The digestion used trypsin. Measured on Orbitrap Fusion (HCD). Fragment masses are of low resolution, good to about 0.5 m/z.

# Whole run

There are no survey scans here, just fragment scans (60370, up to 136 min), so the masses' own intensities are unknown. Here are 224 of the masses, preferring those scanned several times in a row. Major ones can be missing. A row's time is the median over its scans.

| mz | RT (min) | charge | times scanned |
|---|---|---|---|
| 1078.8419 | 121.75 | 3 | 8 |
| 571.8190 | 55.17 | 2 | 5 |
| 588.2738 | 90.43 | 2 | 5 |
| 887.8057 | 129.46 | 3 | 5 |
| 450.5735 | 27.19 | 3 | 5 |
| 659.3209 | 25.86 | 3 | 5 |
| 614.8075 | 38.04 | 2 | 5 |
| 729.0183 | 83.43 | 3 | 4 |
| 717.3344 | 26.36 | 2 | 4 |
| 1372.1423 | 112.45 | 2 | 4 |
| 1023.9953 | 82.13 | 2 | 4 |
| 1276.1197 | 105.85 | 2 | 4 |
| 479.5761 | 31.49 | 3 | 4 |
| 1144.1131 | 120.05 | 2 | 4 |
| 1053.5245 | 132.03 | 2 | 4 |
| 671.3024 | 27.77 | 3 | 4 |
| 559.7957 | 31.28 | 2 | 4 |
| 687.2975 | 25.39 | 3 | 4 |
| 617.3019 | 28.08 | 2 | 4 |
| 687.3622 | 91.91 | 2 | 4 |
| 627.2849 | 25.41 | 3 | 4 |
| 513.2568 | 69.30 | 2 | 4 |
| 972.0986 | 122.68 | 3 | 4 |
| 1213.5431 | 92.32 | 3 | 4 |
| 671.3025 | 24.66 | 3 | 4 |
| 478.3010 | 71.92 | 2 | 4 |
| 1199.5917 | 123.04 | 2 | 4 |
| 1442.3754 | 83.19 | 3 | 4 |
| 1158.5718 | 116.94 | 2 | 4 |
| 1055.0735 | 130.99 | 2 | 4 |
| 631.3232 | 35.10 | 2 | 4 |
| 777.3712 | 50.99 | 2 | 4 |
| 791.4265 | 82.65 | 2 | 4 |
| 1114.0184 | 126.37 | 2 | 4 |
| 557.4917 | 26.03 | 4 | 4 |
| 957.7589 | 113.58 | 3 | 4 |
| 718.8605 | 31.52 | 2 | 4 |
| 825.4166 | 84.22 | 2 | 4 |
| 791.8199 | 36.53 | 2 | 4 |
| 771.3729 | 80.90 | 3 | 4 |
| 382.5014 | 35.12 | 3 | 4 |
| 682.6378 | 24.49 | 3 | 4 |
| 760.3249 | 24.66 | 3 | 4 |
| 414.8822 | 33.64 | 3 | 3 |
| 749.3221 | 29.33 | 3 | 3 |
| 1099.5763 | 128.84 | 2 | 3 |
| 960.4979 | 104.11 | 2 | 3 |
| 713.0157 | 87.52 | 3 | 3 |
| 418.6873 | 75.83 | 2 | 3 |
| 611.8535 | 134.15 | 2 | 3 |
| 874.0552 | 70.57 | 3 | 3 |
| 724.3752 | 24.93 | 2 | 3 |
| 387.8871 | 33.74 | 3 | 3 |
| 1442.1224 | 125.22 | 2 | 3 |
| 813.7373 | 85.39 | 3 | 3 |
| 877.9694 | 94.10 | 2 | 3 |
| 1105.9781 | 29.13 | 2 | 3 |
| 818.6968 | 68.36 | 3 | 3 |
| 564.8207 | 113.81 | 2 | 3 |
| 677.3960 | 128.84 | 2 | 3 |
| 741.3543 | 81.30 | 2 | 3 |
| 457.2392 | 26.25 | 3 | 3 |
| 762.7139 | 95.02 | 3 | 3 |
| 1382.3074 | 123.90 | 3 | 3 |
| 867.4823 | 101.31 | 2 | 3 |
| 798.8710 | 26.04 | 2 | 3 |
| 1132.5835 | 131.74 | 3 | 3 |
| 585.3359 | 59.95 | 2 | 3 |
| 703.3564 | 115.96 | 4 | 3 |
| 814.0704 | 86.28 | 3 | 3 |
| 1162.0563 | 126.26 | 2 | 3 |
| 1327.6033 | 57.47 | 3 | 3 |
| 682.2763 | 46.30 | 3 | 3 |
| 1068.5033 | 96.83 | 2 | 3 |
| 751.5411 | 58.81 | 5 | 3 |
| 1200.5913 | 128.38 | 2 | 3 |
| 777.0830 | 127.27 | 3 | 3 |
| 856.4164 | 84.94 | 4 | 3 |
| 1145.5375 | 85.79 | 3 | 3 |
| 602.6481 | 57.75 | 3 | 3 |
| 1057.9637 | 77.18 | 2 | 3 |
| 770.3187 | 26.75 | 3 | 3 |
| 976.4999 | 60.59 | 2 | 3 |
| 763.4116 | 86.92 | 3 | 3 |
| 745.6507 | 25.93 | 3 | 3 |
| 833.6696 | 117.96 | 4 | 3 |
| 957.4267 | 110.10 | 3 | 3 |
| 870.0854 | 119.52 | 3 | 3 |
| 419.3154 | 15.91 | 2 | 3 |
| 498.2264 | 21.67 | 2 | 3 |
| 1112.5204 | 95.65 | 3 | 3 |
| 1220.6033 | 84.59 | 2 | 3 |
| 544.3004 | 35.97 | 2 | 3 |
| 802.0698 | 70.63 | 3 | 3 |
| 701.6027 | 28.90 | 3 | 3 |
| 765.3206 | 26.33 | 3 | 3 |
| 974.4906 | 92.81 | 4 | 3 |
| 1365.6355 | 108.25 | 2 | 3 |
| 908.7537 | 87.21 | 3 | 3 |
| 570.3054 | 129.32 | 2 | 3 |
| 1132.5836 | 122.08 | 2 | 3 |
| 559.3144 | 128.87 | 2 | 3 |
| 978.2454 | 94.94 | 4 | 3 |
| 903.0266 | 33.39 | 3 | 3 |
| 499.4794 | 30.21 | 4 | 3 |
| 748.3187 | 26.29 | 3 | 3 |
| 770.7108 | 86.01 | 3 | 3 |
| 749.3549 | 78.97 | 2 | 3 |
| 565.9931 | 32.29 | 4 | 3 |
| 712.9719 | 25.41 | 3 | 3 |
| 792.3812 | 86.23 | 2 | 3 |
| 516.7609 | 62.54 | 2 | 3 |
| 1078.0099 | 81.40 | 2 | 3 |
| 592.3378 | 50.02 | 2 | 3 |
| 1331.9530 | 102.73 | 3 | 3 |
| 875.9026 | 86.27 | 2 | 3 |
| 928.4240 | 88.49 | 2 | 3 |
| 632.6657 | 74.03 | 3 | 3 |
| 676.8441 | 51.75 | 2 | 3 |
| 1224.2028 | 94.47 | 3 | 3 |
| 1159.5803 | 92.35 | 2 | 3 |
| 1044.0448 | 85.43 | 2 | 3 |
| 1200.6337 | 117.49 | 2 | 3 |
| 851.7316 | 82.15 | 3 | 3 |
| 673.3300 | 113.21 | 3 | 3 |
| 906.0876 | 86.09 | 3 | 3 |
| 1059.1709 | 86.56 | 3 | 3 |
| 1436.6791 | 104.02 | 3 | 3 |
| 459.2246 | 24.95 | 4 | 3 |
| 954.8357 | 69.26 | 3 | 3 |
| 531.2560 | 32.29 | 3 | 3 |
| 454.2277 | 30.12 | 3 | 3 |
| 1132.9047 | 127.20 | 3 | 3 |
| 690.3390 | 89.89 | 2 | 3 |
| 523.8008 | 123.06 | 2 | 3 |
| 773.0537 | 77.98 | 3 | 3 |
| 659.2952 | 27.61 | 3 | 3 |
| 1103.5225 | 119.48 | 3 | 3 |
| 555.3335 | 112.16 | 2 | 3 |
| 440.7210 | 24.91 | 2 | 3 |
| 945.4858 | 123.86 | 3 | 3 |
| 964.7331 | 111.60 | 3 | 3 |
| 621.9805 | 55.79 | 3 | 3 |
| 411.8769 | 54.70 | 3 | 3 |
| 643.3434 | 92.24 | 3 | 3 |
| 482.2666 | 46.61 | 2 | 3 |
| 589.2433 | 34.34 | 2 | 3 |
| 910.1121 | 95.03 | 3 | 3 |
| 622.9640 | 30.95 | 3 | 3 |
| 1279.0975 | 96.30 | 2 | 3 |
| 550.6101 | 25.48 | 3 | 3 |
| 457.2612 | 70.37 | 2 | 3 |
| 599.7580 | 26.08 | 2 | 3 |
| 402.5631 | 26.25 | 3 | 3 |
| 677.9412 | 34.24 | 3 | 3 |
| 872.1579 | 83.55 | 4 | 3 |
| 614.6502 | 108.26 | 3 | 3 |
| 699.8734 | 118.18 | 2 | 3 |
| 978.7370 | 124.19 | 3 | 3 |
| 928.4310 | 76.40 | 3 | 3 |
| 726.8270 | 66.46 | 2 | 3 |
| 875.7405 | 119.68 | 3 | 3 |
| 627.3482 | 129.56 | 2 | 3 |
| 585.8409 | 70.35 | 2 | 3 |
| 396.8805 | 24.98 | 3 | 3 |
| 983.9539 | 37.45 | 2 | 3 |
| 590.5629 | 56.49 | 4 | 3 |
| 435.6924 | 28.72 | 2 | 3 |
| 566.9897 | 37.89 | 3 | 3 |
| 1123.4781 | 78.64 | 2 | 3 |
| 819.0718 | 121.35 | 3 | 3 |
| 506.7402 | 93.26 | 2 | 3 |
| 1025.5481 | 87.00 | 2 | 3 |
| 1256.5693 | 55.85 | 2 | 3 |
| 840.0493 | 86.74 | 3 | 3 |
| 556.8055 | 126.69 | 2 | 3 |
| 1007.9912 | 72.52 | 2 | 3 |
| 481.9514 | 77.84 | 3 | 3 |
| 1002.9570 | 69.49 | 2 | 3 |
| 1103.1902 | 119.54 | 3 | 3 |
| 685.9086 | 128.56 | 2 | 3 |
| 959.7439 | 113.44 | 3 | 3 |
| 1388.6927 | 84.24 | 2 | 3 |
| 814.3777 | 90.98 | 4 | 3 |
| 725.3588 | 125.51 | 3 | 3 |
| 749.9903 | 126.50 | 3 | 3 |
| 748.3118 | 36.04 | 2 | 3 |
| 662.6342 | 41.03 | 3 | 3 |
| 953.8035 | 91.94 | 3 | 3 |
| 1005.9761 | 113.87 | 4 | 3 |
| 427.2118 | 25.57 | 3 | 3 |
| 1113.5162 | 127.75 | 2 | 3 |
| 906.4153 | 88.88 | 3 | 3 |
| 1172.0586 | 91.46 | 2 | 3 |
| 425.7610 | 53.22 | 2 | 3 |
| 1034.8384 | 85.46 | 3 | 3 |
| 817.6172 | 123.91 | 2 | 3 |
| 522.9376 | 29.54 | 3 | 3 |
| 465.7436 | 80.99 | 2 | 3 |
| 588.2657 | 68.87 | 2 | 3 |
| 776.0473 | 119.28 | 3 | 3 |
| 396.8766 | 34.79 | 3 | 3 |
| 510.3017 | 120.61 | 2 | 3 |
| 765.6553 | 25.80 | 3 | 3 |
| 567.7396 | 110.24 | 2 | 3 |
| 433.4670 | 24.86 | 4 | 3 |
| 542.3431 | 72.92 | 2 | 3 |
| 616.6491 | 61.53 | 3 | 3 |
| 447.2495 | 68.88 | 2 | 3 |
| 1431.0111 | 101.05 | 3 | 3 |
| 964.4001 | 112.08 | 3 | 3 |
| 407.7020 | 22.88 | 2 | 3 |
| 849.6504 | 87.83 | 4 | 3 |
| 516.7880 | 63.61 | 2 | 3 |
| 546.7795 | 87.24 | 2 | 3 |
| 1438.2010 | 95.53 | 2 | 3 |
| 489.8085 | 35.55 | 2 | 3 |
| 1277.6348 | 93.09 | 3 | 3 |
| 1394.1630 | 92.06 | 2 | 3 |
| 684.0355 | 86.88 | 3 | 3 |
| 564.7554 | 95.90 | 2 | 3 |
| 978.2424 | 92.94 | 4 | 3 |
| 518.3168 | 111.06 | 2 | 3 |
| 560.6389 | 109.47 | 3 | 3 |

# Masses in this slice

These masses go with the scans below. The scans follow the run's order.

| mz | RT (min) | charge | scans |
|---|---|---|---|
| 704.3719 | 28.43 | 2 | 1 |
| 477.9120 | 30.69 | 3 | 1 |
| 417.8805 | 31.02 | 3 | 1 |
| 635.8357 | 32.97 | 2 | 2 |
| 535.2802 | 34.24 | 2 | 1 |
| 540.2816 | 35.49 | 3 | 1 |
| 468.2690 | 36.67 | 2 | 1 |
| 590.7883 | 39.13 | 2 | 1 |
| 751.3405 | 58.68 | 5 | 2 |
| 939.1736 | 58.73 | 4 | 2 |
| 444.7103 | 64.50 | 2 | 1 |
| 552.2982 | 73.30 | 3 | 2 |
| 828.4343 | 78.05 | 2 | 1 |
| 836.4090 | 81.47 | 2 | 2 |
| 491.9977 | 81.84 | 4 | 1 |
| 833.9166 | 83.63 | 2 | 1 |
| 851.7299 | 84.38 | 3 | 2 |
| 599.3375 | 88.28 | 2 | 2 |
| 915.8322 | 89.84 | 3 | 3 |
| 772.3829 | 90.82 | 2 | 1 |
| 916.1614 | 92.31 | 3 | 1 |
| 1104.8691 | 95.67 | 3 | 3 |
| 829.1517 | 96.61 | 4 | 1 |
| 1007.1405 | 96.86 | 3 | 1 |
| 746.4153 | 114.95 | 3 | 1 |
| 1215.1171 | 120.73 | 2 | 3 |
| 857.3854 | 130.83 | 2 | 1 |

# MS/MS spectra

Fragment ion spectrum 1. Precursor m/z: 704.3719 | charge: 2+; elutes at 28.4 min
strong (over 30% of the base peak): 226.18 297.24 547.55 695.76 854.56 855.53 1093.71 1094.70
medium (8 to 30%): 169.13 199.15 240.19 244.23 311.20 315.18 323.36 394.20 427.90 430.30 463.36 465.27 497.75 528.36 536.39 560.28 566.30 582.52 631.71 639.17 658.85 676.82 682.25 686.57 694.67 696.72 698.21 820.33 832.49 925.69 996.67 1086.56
Explained peaks: y5 at 528.36; y8 +PTQ at 854.56; y8^2 at 427.90; y9 +A at 925.69; y9^2 at 463.36; y10 +A at 996.67; y11 +P at 1093.71; y11^2 at 547.55; b3 +AAT at 244.23; b4 +A at 315.18; b3-H2O at 226.18; b4-H2O at 297.24; b6-H2O at 465.27; b7-H2O at 536.39; parent-H2O^2 at 695.76; y8 M+1 at 855.53; y11 M+1 at 1094.70
Call: AATAPAAPTQPAANR, probability 90%

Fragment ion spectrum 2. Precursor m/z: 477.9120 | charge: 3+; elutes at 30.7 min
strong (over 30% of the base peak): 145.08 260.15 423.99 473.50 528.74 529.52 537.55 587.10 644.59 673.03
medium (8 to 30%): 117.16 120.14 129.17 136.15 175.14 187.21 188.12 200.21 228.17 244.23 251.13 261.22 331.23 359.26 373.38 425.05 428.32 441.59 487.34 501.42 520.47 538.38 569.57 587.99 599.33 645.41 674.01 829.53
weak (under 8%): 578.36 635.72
Explained peaks: y1 +R at 175.14; y2 +R at 331.23; y4 +AV at 501.42; y6^2 +ED at 373.38; y7^2 +T at 423.99; y8^2 +V at 473.50; y9^2 +Q at 537.55; y10^2 +V at 587.10; y11^2 +D at 644.59; y12^2 +G at 673.03; b2 +SG at 145.08; b3 +D at 260.15; b4 +V at 359.26; b5 +Q at 487.34; y5-NH3 at 599.33; a2 at 117.16
Call: SGDVQVTEDAVRR, probability 99%

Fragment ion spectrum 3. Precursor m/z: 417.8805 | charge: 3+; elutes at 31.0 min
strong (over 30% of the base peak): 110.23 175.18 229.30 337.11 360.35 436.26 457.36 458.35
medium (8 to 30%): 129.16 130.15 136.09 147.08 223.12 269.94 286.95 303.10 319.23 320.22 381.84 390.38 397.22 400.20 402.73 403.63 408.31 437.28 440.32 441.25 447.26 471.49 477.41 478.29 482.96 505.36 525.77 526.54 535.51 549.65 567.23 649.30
Explained peaks: y1 +R at 175.18; y3 +GK at 360.35; y4 +P at 457.36; y5^2 +D at 286.95; b2 +(fo)-HG at 223.12; b3 +N at 337.11; b4 +V at 436.26; b5 +M at 567.23; y4-NH3 at 440.32; y6^3 or y4^2 at 229.30; imm H at 110.23; b4 M+1 at 437.28
Call: (fo)-HGNVMLDPGKR, probability 85% or other, probability 15%

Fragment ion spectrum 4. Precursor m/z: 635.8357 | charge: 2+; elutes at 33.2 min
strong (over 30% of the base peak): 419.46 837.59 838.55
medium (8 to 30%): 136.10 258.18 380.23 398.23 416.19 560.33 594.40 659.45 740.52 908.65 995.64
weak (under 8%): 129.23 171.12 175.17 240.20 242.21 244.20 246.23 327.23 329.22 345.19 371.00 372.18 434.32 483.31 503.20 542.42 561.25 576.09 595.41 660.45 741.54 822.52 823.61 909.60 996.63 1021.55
Explained peaks: y2 +PK at 244.20; y5 +LGQ at 542.42; y7 +PT at 740.52; y7^2 at 371.00; y8 +P at 837.59; y8^2 at 419.46; y9 +A at 908.65; y10 +S at 995.64; b2 +SS at 175.17; b5 +TSA at 434.32; y1-H2O at 129.23; b3-H2O at 258.18; b4-H2O at 345.19; b5-H2O at 416.19; y7 M+1 at 741.54; y8 M+1 at 838.55; y9 M+1 at 909.60; y10 M+1 at 996.63
Call: SSTSAPPTLGQPK, probability 99%

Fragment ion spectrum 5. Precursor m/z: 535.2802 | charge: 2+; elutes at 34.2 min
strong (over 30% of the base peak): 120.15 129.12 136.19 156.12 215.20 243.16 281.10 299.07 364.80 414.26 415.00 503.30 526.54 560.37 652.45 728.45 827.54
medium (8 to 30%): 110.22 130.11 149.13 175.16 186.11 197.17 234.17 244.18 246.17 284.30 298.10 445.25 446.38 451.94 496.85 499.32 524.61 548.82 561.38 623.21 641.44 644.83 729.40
Explained peaks: y1 +H at 156.12; y2 +K at 284.30; y5 +ELD at 641.44; y6 +S at 728.45; y6^2 at 364.80; y7 +V at 827.54; y7^2 at 414.26; b2 +EI at 243.16; a2 at 215.20; parent-H2O^2 at 526.54; imm H at 110.22; y6 M+1 at 729.40
Call: EIVSELDKH, probability 98%

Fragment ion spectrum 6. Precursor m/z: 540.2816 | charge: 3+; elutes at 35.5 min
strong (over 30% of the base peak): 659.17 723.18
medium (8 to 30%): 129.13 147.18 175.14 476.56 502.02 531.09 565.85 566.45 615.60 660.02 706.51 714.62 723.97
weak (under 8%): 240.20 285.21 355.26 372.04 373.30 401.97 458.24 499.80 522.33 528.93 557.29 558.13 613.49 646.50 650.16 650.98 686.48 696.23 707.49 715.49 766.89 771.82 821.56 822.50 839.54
Explained peaks: y5 at 646.50; y6^2 +R at 401.97; y7^2 +I at 458.24; y8^2 +S at 502.02; y9^2 +Q at 565.85; y10^2 +V at 615.60; y11^2 +S at 659.17; b3-H2O at 285.21; a2 at 147.18; y1 or b2 at 175.14; y12^2 or b13^2 at 723.18
Call: SSQSVQSIRPPYNR, probability 99%

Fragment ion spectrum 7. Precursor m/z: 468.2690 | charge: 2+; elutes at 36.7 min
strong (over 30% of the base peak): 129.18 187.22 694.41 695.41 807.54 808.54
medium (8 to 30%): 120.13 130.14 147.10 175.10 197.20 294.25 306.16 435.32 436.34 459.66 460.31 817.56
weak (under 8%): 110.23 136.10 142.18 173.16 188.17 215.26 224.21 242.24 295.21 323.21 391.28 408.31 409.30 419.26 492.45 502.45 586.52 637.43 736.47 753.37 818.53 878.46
Explained peaks: y1 +R at 175.10; y3 +FI at 435.32; y5 +SD at 637.43; y6 +G at 694.41; y7 +L at 807.54; b2 +KL at 242.24; b2-H2O at 224.21; imm F at 120.13; y6 M+1 at 695.41; y7 M+1 at 808.54
Call: KLGSDFIR, probability 99%

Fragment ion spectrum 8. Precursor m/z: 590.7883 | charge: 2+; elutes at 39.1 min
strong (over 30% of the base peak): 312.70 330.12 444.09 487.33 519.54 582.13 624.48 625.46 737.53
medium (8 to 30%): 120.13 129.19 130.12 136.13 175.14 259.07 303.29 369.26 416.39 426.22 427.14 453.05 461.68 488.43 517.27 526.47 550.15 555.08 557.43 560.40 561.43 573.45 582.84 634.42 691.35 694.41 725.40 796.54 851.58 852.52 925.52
Explained peaks: y1 +R at 175.14; y2 +Q at 303.29; y3 +I at 416.39; y4 +A at 487.33; y5 +H at 624.48; y5^2 at 312.70; y6 +I at 737.53; y6^2 at 369.26; y7 +N at 851.58; y9^2 +DA at 519.54; b2 +(fo)-DD at 259.07; b3 +A at 330.12; b4 +N at 444.09; b6 +IH at 694.41; b4-H2O at 426.22; parent-H2O^2 at 582.13; y4 M+1 at 488.43; y5 M+1 at 625.46; y7 M+1 at 852.52
Call: (fo)-DDANIHAIQR, probability 85% or other, probability 15%

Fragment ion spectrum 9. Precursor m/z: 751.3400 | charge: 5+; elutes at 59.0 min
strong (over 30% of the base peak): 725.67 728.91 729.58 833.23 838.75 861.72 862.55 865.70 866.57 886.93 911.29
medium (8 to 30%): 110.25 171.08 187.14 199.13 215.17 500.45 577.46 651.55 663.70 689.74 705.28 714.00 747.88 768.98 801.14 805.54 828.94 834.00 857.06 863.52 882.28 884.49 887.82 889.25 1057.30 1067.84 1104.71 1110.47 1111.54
Explained peaks: y7 at 805.54; y9^2 +HG at 500.45; y16^2 at 865.70; y20^2 at 1057.30; y20^3 at 705.28; y25^3 at 838.75; y32^3 at 1110.47; imm H at 110.25
Call: IPTLEECDVCHGSGAKPGTQPQTCPTCHGSGQVQMR, probability 90%

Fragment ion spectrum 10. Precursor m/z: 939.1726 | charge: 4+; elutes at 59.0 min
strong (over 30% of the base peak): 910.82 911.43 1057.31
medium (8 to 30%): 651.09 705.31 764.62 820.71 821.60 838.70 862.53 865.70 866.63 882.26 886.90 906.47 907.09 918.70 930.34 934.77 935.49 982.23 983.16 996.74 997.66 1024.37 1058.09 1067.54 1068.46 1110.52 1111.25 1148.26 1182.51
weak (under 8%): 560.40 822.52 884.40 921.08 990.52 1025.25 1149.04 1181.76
Explained peaks: y8 at 862.53; y12^2 at 651.09; y20^2 at 1057.31; y20^3 at 705.31; y25^3 at 838.70; y30^3 at 1024.37; y34^3 at 1181.76; y27^3 or b27^3 at 918.70; parent-H2O^4 at 934.77
Call: IPTLEECDVCHGSGAKPGTQPQTCPTCHGSGQVQMR with an M+1 precursor, probability 75% or IPTLEECDVCHGSGAKPGTQPQ[+0.9840]TCPTCHGSGQVQMR, probability 5% or other, probability 20%

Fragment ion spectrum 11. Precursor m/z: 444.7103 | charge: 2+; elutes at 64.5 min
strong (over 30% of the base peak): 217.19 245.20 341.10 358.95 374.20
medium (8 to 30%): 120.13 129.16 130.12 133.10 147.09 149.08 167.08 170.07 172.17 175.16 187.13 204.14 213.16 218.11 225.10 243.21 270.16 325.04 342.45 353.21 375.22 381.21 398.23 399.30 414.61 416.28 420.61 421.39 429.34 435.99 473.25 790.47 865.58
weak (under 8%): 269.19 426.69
Explained peaks: y1 +Q at 147.09; y2 +G at 204.14; y4 +PD at 416.28; b2 +ML at 245.20; b3 +E at 374.20; b4 +V at 473.25; y1-H2O at 129.16; y1-NH3 at 130.12; y2-NH3 at 187.13; y4-H2O at 398.23; a2 at 217.19; parent-H2O^2 at 435.99; b3 M+1 at 375.22
Call: MLEVPDGQ, probability 98%

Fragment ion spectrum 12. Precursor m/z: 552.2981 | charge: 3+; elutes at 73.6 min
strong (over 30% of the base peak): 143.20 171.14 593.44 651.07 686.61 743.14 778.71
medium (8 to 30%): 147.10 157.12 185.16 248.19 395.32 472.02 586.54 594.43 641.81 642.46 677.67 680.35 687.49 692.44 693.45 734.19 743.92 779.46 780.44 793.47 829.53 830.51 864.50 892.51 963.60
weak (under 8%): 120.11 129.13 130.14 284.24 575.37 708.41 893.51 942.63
Explained peaks: y1 +K at 147.10; y2 +T at 248.19; y3 +F at 395.32; y5 +PT at 593.44; y6 +V at 692.44; y7 +H at 829.53; y8 +L at 942.63; y8^2 at 472.02; y10^2 +ND at 586.54; y11^2 +E at 651.07; y12^2 +A at 686.61; y13^2 +L at 743.14; y14^2 +A at 778.71; b2 +VA at 171.14; b3 +L at 284.24; b9 at 963.60; y1-H2O at 129.13; y1-NH3 at 130.14; y5-H2O at 575.37; y11-H2O^2 at 641.81; a2 at 143.20; imm F at 120.11; y5 M+1 at 594.43; y6 M+1 at 693.45; y7 M+1 at 830.51
Call: VALAENDLHVPTFTK, probability 99%

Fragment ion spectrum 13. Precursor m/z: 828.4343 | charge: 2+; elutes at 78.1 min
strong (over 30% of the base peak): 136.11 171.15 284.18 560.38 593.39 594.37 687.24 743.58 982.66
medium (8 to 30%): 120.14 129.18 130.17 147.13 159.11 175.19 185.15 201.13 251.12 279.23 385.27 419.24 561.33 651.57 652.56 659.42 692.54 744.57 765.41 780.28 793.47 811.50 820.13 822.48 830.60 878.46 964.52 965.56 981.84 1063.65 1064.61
Against scan 12, this peptide measures about 0.98 Da heavier. The peaks in common include scan 12's b2, b3, y1, y5, y6, y11^2 and y13^2.
Explained peaks: y1 +K at 147.13; y5 at 593.39; y6 +V at 692.54; y11^2 at 651.57; y12^2 +A at 687.24; y13^2 +L at 743.58; b2 +VA at 171.15; b3 +L at 284.18; b9 at 964.52; b10 +V at 1063.65; y1-H2O at 129.18; y1-NH3 at 130.17; y7-H2O at 811.50; imm F at 120.14; y5 M+1 at 594.37; b9 M+1 at 965.56; b10 M+1 at 1064.61
Call: VALAEN(deam)DLHVPTFTK, probability 65% or other, probability 35%

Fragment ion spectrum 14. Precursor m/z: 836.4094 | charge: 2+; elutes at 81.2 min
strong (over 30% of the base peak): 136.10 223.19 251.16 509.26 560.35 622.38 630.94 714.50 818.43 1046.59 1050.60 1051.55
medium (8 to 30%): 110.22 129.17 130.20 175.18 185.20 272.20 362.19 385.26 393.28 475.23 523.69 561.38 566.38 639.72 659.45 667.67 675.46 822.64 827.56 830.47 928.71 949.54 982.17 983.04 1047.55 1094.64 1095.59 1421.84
Explained peaks: y1 +R at 175.18; y3 +AF at 393.28; y9 at 1050.60; y12 +EEL at 1421.84; b2 +HI at 251.16; b4 +EE at 509.26; b5 +L at 622.38; b3-H2O at 362.19; b7-NH3 at 830.47; a2 at 223.19; parent-H2O^2 at 827.56; y9 M+1 at 1051.55
Call: HIEELPQVMSDAFR, probability 90%

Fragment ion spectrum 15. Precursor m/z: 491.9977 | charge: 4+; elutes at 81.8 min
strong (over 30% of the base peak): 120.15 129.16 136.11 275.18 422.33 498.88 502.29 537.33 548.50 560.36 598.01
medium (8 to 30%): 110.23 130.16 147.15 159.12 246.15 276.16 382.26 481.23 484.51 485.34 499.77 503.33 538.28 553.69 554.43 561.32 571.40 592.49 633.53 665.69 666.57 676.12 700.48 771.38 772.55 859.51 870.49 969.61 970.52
Explained peaks: y1 +K at 147.15; y3 +GA at 275.18; y4 +F at 422.33; y5 +D at 537.33; y6 +Y at 700.48; y7 +A at 771.38; y8 +V at 870.49; y9 +V at 969.61; y10^2 +H at 553.69; y12^2 +PF at 676.12; b4 at 502.29; b7 +LPF at 859.51; b8^2 +H at 498.88; b9^2 +V at 548.50; b10^2 +V at 598.01; b11^2 +A at 633.53; b13^2 +YD at 772.55; y1-H2O at 129.16; imm H at 110.23; imm F at 120.15; imm Y at 136.11; b4 M+1 at 503.33; y5 M+1 at 538.28
Call: KEDELPFHVVAYDFGAK, probability 99%

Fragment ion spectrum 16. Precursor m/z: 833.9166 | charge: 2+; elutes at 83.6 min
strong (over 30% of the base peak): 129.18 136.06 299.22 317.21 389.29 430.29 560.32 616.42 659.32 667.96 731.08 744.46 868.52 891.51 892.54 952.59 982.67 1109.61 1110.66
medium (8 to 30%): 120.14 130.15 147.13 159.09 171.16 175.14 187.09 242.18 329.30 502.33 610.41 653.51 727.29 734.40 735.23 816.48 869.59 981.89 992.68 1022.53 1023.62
Explained peaks: y1 +K at 147.13; y4 +GGQ at 389.29; y5 +L at 502.33; y6 +N at 616.42; y7 +Q at 744.46; y8 +F at 891.51; y9 +M at 1022.53; y10 +S at 1109.61; b3 +TSQ at 317.21; b4 +L at 430.29; y1-H2O at 129.18; y11-H2O^2 at 610.41; b2-H2O at 171.16; b3-H2O at 299.22; imm F at 120.14; y8 M+1 at 892.54; y10 M+1 at 1110.66
Call: TSQLQSMFQNLGGQK, probability 99%

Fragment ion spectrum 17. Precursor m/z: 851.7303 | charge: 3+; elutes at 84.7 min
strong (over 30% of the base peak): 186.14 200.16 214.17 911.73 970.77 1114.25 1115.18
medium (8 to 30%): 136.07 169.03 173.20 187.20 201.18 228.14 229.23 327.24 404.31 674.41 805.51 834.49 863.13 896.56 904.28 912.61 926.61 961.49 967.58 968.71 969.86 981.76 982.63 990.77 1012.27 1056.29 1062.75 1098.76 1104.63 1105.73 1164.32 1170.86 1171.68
Explained peaks: y3 +WAK at 404.31; y7 at 896.56; y8 +A at 967.58; y9 +H at 1104.63; y14^2 at 863.13; y15^2 +P at 911.73; y16^2 +N at 968.71; y17^2 +S at 1012.27; y18^2 +T at 1062.75; y19^2 +C at 1114.25; y20^2 +L at 1170.86; b2 +NV at 214.17; b3 +L at 327.24; y2-H2O at 200.16; a2 at 186.14; imm Y at 136.07
Call: NVLCTSNPYESQLHAEAYEWAK, probability 90%

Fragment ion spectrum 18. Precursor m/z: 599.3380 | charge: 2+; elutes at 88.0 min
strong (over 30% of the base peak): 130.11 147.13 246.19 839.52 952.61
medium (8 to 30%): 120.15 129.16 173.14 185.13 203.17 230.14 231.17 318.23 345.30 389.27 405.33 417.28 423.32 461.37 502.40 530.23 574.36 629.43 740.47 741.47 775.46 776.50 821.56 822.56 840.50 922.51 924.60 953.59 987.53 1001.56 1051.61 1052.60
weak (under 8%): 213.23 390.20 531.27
Explained peaks: y1 +Q at 147.13; y2 +V at 246.19; y7 at 775.46; y8 +F at 922.51; b3 +KFF at 423.32; b6 +PGY at 740.47; b7 +V at 839.52; b8 +L at 952.61; b9 +V at 1051.61; y1-H2O at 129.16; y1-NH3 at 130.11; b3-H2O at 405.33; b4-H2O at 502.40; b7-H2O at 821.56; a8 at 924.60; imm F at 120.15; b6 M+1 at 741.47; y7 M+1 at 776.50; b7-H2O M+1 at 822.56; b7 M+1 at 840.50; b8 M+1 at 953.59
Call: KFFPGYVLVQ, probability 99%

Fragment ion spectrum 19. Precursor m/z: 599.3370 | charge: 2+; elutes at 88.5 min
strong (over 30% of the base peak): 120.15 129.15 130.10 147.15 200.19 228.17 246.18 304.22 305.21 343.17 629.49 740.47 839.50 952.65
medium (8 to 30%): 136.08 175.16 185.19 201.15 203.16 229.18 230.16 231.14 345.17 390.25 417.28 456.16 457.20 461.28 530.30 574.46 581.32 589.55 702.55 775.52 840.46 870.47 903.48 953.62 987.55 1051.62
Same precursor as scan 18. Shared peaks include scan 18's b6, b7, b8, b9, y1, y2 and y7.
Explained peaks: y1 +Q at 147.15; y2 +V at 246.18; y7 at 775.52; b6 at 740.47; b7 +V at 839.50; b8 +L at 952.65; b9 +V at 1051.62; y1-H2O at 129.15; y1-NH3 at 130.10; y2-H2O at 228.17; imm F at 120.15; imm Y at 136.08; b7 M+1 at 840.46; b8 M+1 at 953.62
Call: KFFPGYVLVQ, probability 99%

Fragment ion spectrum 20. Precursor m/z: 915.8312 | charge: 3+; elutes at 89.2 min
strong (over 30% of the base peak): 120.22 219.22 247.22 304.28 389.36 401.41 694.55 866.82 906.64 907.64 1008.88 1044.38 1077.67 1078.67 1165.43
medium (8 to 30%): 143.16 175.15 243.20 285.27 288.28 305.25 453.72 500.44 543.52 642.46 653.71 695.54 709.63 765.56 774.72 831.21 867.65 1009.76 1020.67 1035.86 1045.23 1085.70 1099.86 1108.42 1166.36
Explained peaks: y1 +R at 175.15; y2 +L at 288.28; y3 +I at 401.41; y4 +V at 500.44; y6 +GH at 694.55; y8 +PD at 906.64; y9 +N at 1020.67; y10 +G at 1077.67; y14^2 at 774.72; y15^2 +L at 831.21; y16^2 +A at 866.82; y19^2 +GQV at 1008.88; y20^2 +A at 1044.38; y21^2 +Q at 1108.42; y22^2 +N at 1165.43; b2 +FV at 247.22; b3 +G at 304.28; b11 at 1085.70; b11^2 at 543.52; y14-H2O^2 at 765.56; b6-NH3 at 642.46; a2 at 219.22; a4 at 389.36; imm F at 120.22; y6 M+1 at 695.54; y8 M+1 at 907.64; y10 M+1 at 1078.67
Call: FVGINQAGQVALLQTQGNPDGHVILR, probability 99%

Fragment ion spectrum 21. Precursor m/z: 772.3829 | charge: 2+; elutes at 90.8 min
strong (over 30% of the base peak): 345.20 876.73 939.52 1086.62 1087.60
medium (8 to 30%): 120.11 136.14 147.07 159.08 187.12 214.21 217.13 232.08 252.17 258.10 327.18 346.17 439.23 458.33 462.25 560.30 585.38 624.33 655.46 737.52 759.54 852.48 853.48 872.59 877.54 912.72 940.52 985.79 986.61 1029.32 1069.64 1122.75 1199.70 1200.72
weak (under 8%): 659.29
Explained peaks: y3 +TYR at 439.23; y5 +NA at 624.33; y6 +L at 737.52; y7 +D at 852.48; y8 +S at 939.52; y9 +F at 1086.62; y10 +I at 1199.70; b2 +LC at 217.13; b3 +Q at 345.20; b4 +I at 458.33; y9-NH3 at 1069.64; y11-H2O^2 at 655.46; b3-H2O at 327.18; imm F at 120.11; imm Y at 136.14; y7 M+1 at 853.48; y8 M+1 at 940.52; y9 M+1 at 1087.60; y10 M+1 at 1200.72
Call: LCQIFSDLNATYR, probability 90%

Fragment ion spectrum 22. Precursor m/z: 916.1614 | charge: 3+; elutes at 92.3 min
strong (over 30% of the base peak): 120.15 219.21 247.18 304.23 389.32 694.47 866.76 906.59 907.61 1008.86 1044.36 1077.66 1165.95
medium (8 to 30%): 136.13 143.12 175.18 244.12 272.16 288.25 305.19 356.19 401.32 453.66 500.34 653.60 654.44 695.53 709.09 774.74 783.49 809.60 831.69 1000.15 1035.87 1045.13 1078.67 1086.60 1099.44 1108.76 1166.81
Explained peaks: y1 +R at 175.18; y2 +L at 288.25; y3 +I at 401.32; y4 +V at 500.34; y6 +GH at 694.47; y7 +D at 809.60; y8 +P at 906.59; y15^2 at 831.69; y16^2 +A at 866.76; y19^2 +GQV at 1008.86; y20^2 +A at 1044.36; y21^2 +Q at 1108.76; y22^2 +N at 1165.95; b2 +FV at 247.18; b3 +G at 304.23; y19-H2O^2 at 1000.15; a2 at 219.21; a4 at 389.32; imm F at 120.15; y6 M+1 at 695.53; y8 M+1 at 907.61
Call: FVGINQAGQVALLQTQGN(deam)PDGHVILR, probability 30% or FVGINQAGQVALLQTQ(deam)GNPDGHVILR, probability 20% or FVGINQAGQVALLQ(deam)TQGNPDGHVILR, probability 15% or FVGIN(deam)QAGQVALLQTQGNPDGHVILR, probability 10% or other, probability 25%
The site of the modification is ambiguous.

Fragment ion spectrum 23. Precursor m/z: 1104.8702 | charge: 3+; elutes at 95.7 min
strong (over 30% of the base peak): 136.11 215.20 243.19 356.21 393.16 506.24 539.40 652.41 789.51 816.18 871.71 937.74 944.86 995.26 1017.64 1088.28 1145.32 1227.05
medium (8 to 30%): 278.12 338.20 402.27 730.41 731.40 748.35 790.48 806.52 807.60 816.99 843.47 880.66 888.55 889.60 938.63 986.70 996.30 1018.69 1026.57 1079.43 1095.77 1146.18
Explained peaks: y3 +NLR at 402.27; y4 +H at 539.40; y5 +I at 652.41; y6 +H at 789.51; y7 +V at 888.55; y8 +E at 1017.64; y14^2 at 816.18; y15^2 +E at 880.66; y16^2 +N at 937.74; y17^2 +D at 995.26; y18^2 +W at 1088.28; y19^2 +N at 1145.32; y20^2 +Y at 1227.05; b2 +EI at 243.19; b3 +L at 356.21; b6 +YND at 748.35; b3-H2O at 338.20; b6-H2O at 730.41; b7-H2O at 843.47; a2 at 215.20; y24^3 or y17-NH3^2 at 986.70; imm Y at 136.11; y6 M+1 at 790.48; y7 M+1 at 889.60; y8 M+1 at 1018.69
Call: EILYNDIYNWDNEPSTNTLEVHIHNLR, probability 99%

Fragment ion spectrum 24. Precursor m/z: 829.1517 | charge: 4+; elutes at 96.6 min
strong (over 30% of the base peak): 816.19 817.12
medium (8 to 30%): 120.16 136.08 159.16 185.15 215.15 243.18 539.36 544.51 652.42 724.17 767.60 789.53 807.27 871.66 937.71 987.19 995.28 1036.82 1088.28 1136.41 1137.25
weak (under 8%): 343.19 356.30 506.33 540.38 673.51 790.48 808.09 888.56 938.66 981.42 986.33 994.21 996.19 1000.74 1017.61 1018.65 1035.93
Explained peaks: y4 at 539.36; y5 +I at 652.42; y6 +H at 789.53; y7 +V at 888.56; y8 +E at 1017.61; y11^2 +NTL at 673.51; y12^2 +T at 724.17; y13^2 +S at 767.60; y14^2 +P at 816.19; y14^3 at 544.51; y16^2 +NE at 937.71; y17^2 +D at 995.28; y18^2 +W at 1088.28; b2 +EI at 243.18; b3 +L at 356.30; a2 at 215.15; y15-H2O^2 or y7-NH3 at 871.66; imm Y at 136.08; imm W at 159.16; y4 M+1 at 540.38; y6 M+1 at 790.48
Call: EILYNDIYNWDNEPSTNTLEVHIHNLR with an M+1 precursor, probability 25% or EILYNDIYNWDN(deam)EPSTNTLEVHIHNLR, probability 20% or EILYN(deam)DIYNWDNEPSTNTLEVHIHNLR, probability 20% or EILYNDIYN(deam)WDNEPSTNTLEVHIHNLR, probability 15% or other, probability 20%

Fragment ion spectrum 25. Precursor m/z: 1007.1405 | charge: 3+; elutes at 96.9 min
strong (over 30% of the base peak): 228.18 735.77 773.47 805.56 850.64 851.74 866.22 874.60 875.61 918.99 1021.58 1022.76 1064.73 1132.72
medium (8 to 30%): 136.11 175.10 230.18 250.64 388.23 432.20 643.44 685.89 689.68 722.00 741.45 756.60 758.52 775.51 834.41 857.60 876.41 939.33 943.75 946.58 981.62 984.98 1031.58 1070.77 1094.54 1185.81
Explained peaks: -
Call: not identified

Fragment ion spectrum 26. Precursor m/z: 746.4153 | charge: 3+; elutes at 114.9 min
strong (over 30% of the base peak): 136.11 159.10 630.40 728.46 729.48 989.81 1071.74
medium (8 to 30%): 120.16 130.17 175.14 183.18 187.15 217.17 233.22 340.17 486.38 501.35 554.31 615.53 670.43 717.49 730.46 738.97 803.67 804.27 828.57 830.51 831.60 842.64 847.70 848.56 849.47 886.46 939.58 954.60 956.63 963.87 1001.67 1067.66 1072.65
Explained peaks: y1 +R at 175.14; y4 +VVQ at 501.35; y5 +E at 630.40; y6 +V at 729.48; y7 +V at 828.57; y8 +Q at 956.63; y9 +D at 1071.74; y15^2 at 847.70; b6 at 615.53; b7 +L at 728.46; b9 +PE at 954.60; b10 +L at 1067.66; y8-NH3 at 939.58; y6 M+1 at 730.46; y9 M+1 at 1072.65
Call: KVMGQALPELVDQVVEVVQR, probability 99%

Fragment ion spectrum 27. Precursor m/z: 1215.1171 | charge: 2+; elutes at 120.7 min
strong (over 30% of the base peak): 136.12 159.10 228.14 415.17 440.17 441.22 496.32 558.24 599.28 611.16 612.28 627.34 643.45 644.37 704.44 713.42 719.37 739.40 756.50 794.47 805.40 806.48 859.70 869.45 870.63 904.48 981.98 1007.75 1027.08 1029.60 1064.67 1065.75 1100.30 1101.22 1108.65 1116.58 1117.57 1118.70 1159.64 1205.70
Explained peaks: y6 at 704.44; y9 +PID at 1029.60; y10 +S at 1116.58; y11^2 +H at 627.34; y19^2 at 1007.75; b3 +DLW at 415.17; b4-H2O at 496.32; parent-H2O^2 at 1205.70; imm W at 159.10
Call: DLWVASSCSLLHSPIDLSVETR with an M+1 precursor, probability 70% or other, probability 30%

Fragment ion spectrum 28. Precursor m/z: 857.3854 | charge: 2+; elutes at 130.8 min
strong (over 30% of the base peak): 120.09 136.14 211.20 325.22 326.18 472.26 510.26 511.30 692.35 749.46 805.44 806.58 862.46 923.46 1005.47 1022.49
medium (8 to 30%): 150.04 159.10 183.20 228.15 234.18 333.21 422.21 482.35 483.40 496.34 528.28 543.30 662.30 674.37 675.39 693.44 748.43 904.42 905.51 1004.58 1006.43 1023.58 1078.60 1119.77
Explained peaks: y1 +M at 150.04; y4 +NFA at 482.35; y6 +PI at 692.35; b5 at 528.28; b8 +YCE at 923.46; b9 +V at 1022.49; y6-NH3 at 675.39; b5-H2O at 510.26; a2 at 159.10; b6-NH3 or y6-H2O at 674.37; b9-NH3 or y9-H2O at 1005.47; imm F at 120.09; imm Y at 136.14; y6 M+1 at 693.44
Call: EGNNLYCEVPINFAM, probability 90%

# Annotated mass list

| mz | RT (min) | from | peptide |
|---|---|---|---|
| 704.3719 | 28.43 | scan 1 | AATAPAAPTQPAANR |
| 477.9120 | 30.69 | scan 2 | SGDVQVTEDAVRR |
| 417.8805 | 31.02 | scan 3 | (fo)-HGNVMLDPGKR |
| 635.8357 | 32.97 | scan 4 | SSTSAPPTLGQPK |
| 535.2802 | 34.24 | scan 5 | EIVSELDKH |
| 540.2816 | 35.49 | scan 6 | SSQSVQSIRPPYNR |
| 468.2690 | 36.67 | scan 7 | KLGSDFIR |
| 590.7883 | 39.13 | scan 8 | (fo)-DDANIHAIQR |
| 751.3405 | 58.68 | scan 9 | IPTLEECDVCHGSGAKPGTQPQTCPTCHGSGQVQMR |
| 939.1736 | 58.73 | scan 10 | IPTLEECDVCHGSGAKPGTQPQTCPTCHGSGQVQMR with an M+1 precursor (uncertain) |
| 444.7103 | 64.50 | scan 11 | MLEVPDGQ |
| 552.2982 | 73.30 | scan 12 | VALAENDLHVPTFTK |
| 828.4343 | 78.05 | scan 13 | VALAEN(deam)DLHVPTFTK (uncertain) |
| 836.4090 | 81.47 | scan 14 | HIEELPQVMSDAFR |
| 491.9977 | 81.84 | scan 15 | KEDELPFHVVAYDFGAK |
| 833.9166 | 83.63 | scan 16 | TSQLQSMFQNLGGQK |
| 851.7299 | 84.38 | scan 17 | NVLCTSNPYESQLHAEAYEWAK |
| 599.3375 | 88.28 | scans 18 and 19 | KFFPGYVLVQ |
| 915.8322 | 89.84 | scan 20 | FVGINQAGQVALLQTQGNPDGHVILR |
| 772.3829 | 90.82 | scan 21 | LCQIFSDLNATYR |
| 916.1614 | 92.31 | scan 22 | FVGINQAGQVALLQTQGN(deam)PDGHVILR (only a guess) |
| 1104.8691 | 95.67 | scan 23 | EILYNDIYNWDNEPSTNTLEVHIHNLR |
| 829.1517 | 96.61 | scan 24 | EILYNDIYNWDNEPSTNTLEVHIHNLR with an M+1 precursor (only a guess) |
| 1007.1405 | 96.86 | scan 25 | unlabelled |
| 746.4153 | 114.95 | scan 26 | KVMGQALPELVDQVVEVVQR |
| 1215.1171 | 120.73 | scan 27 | DLWVASSCSLLHSPIDLSVETR with an M+1 precursor (uncertain) |
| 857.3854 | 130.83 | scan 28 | EGNNLYCEVPINFAM |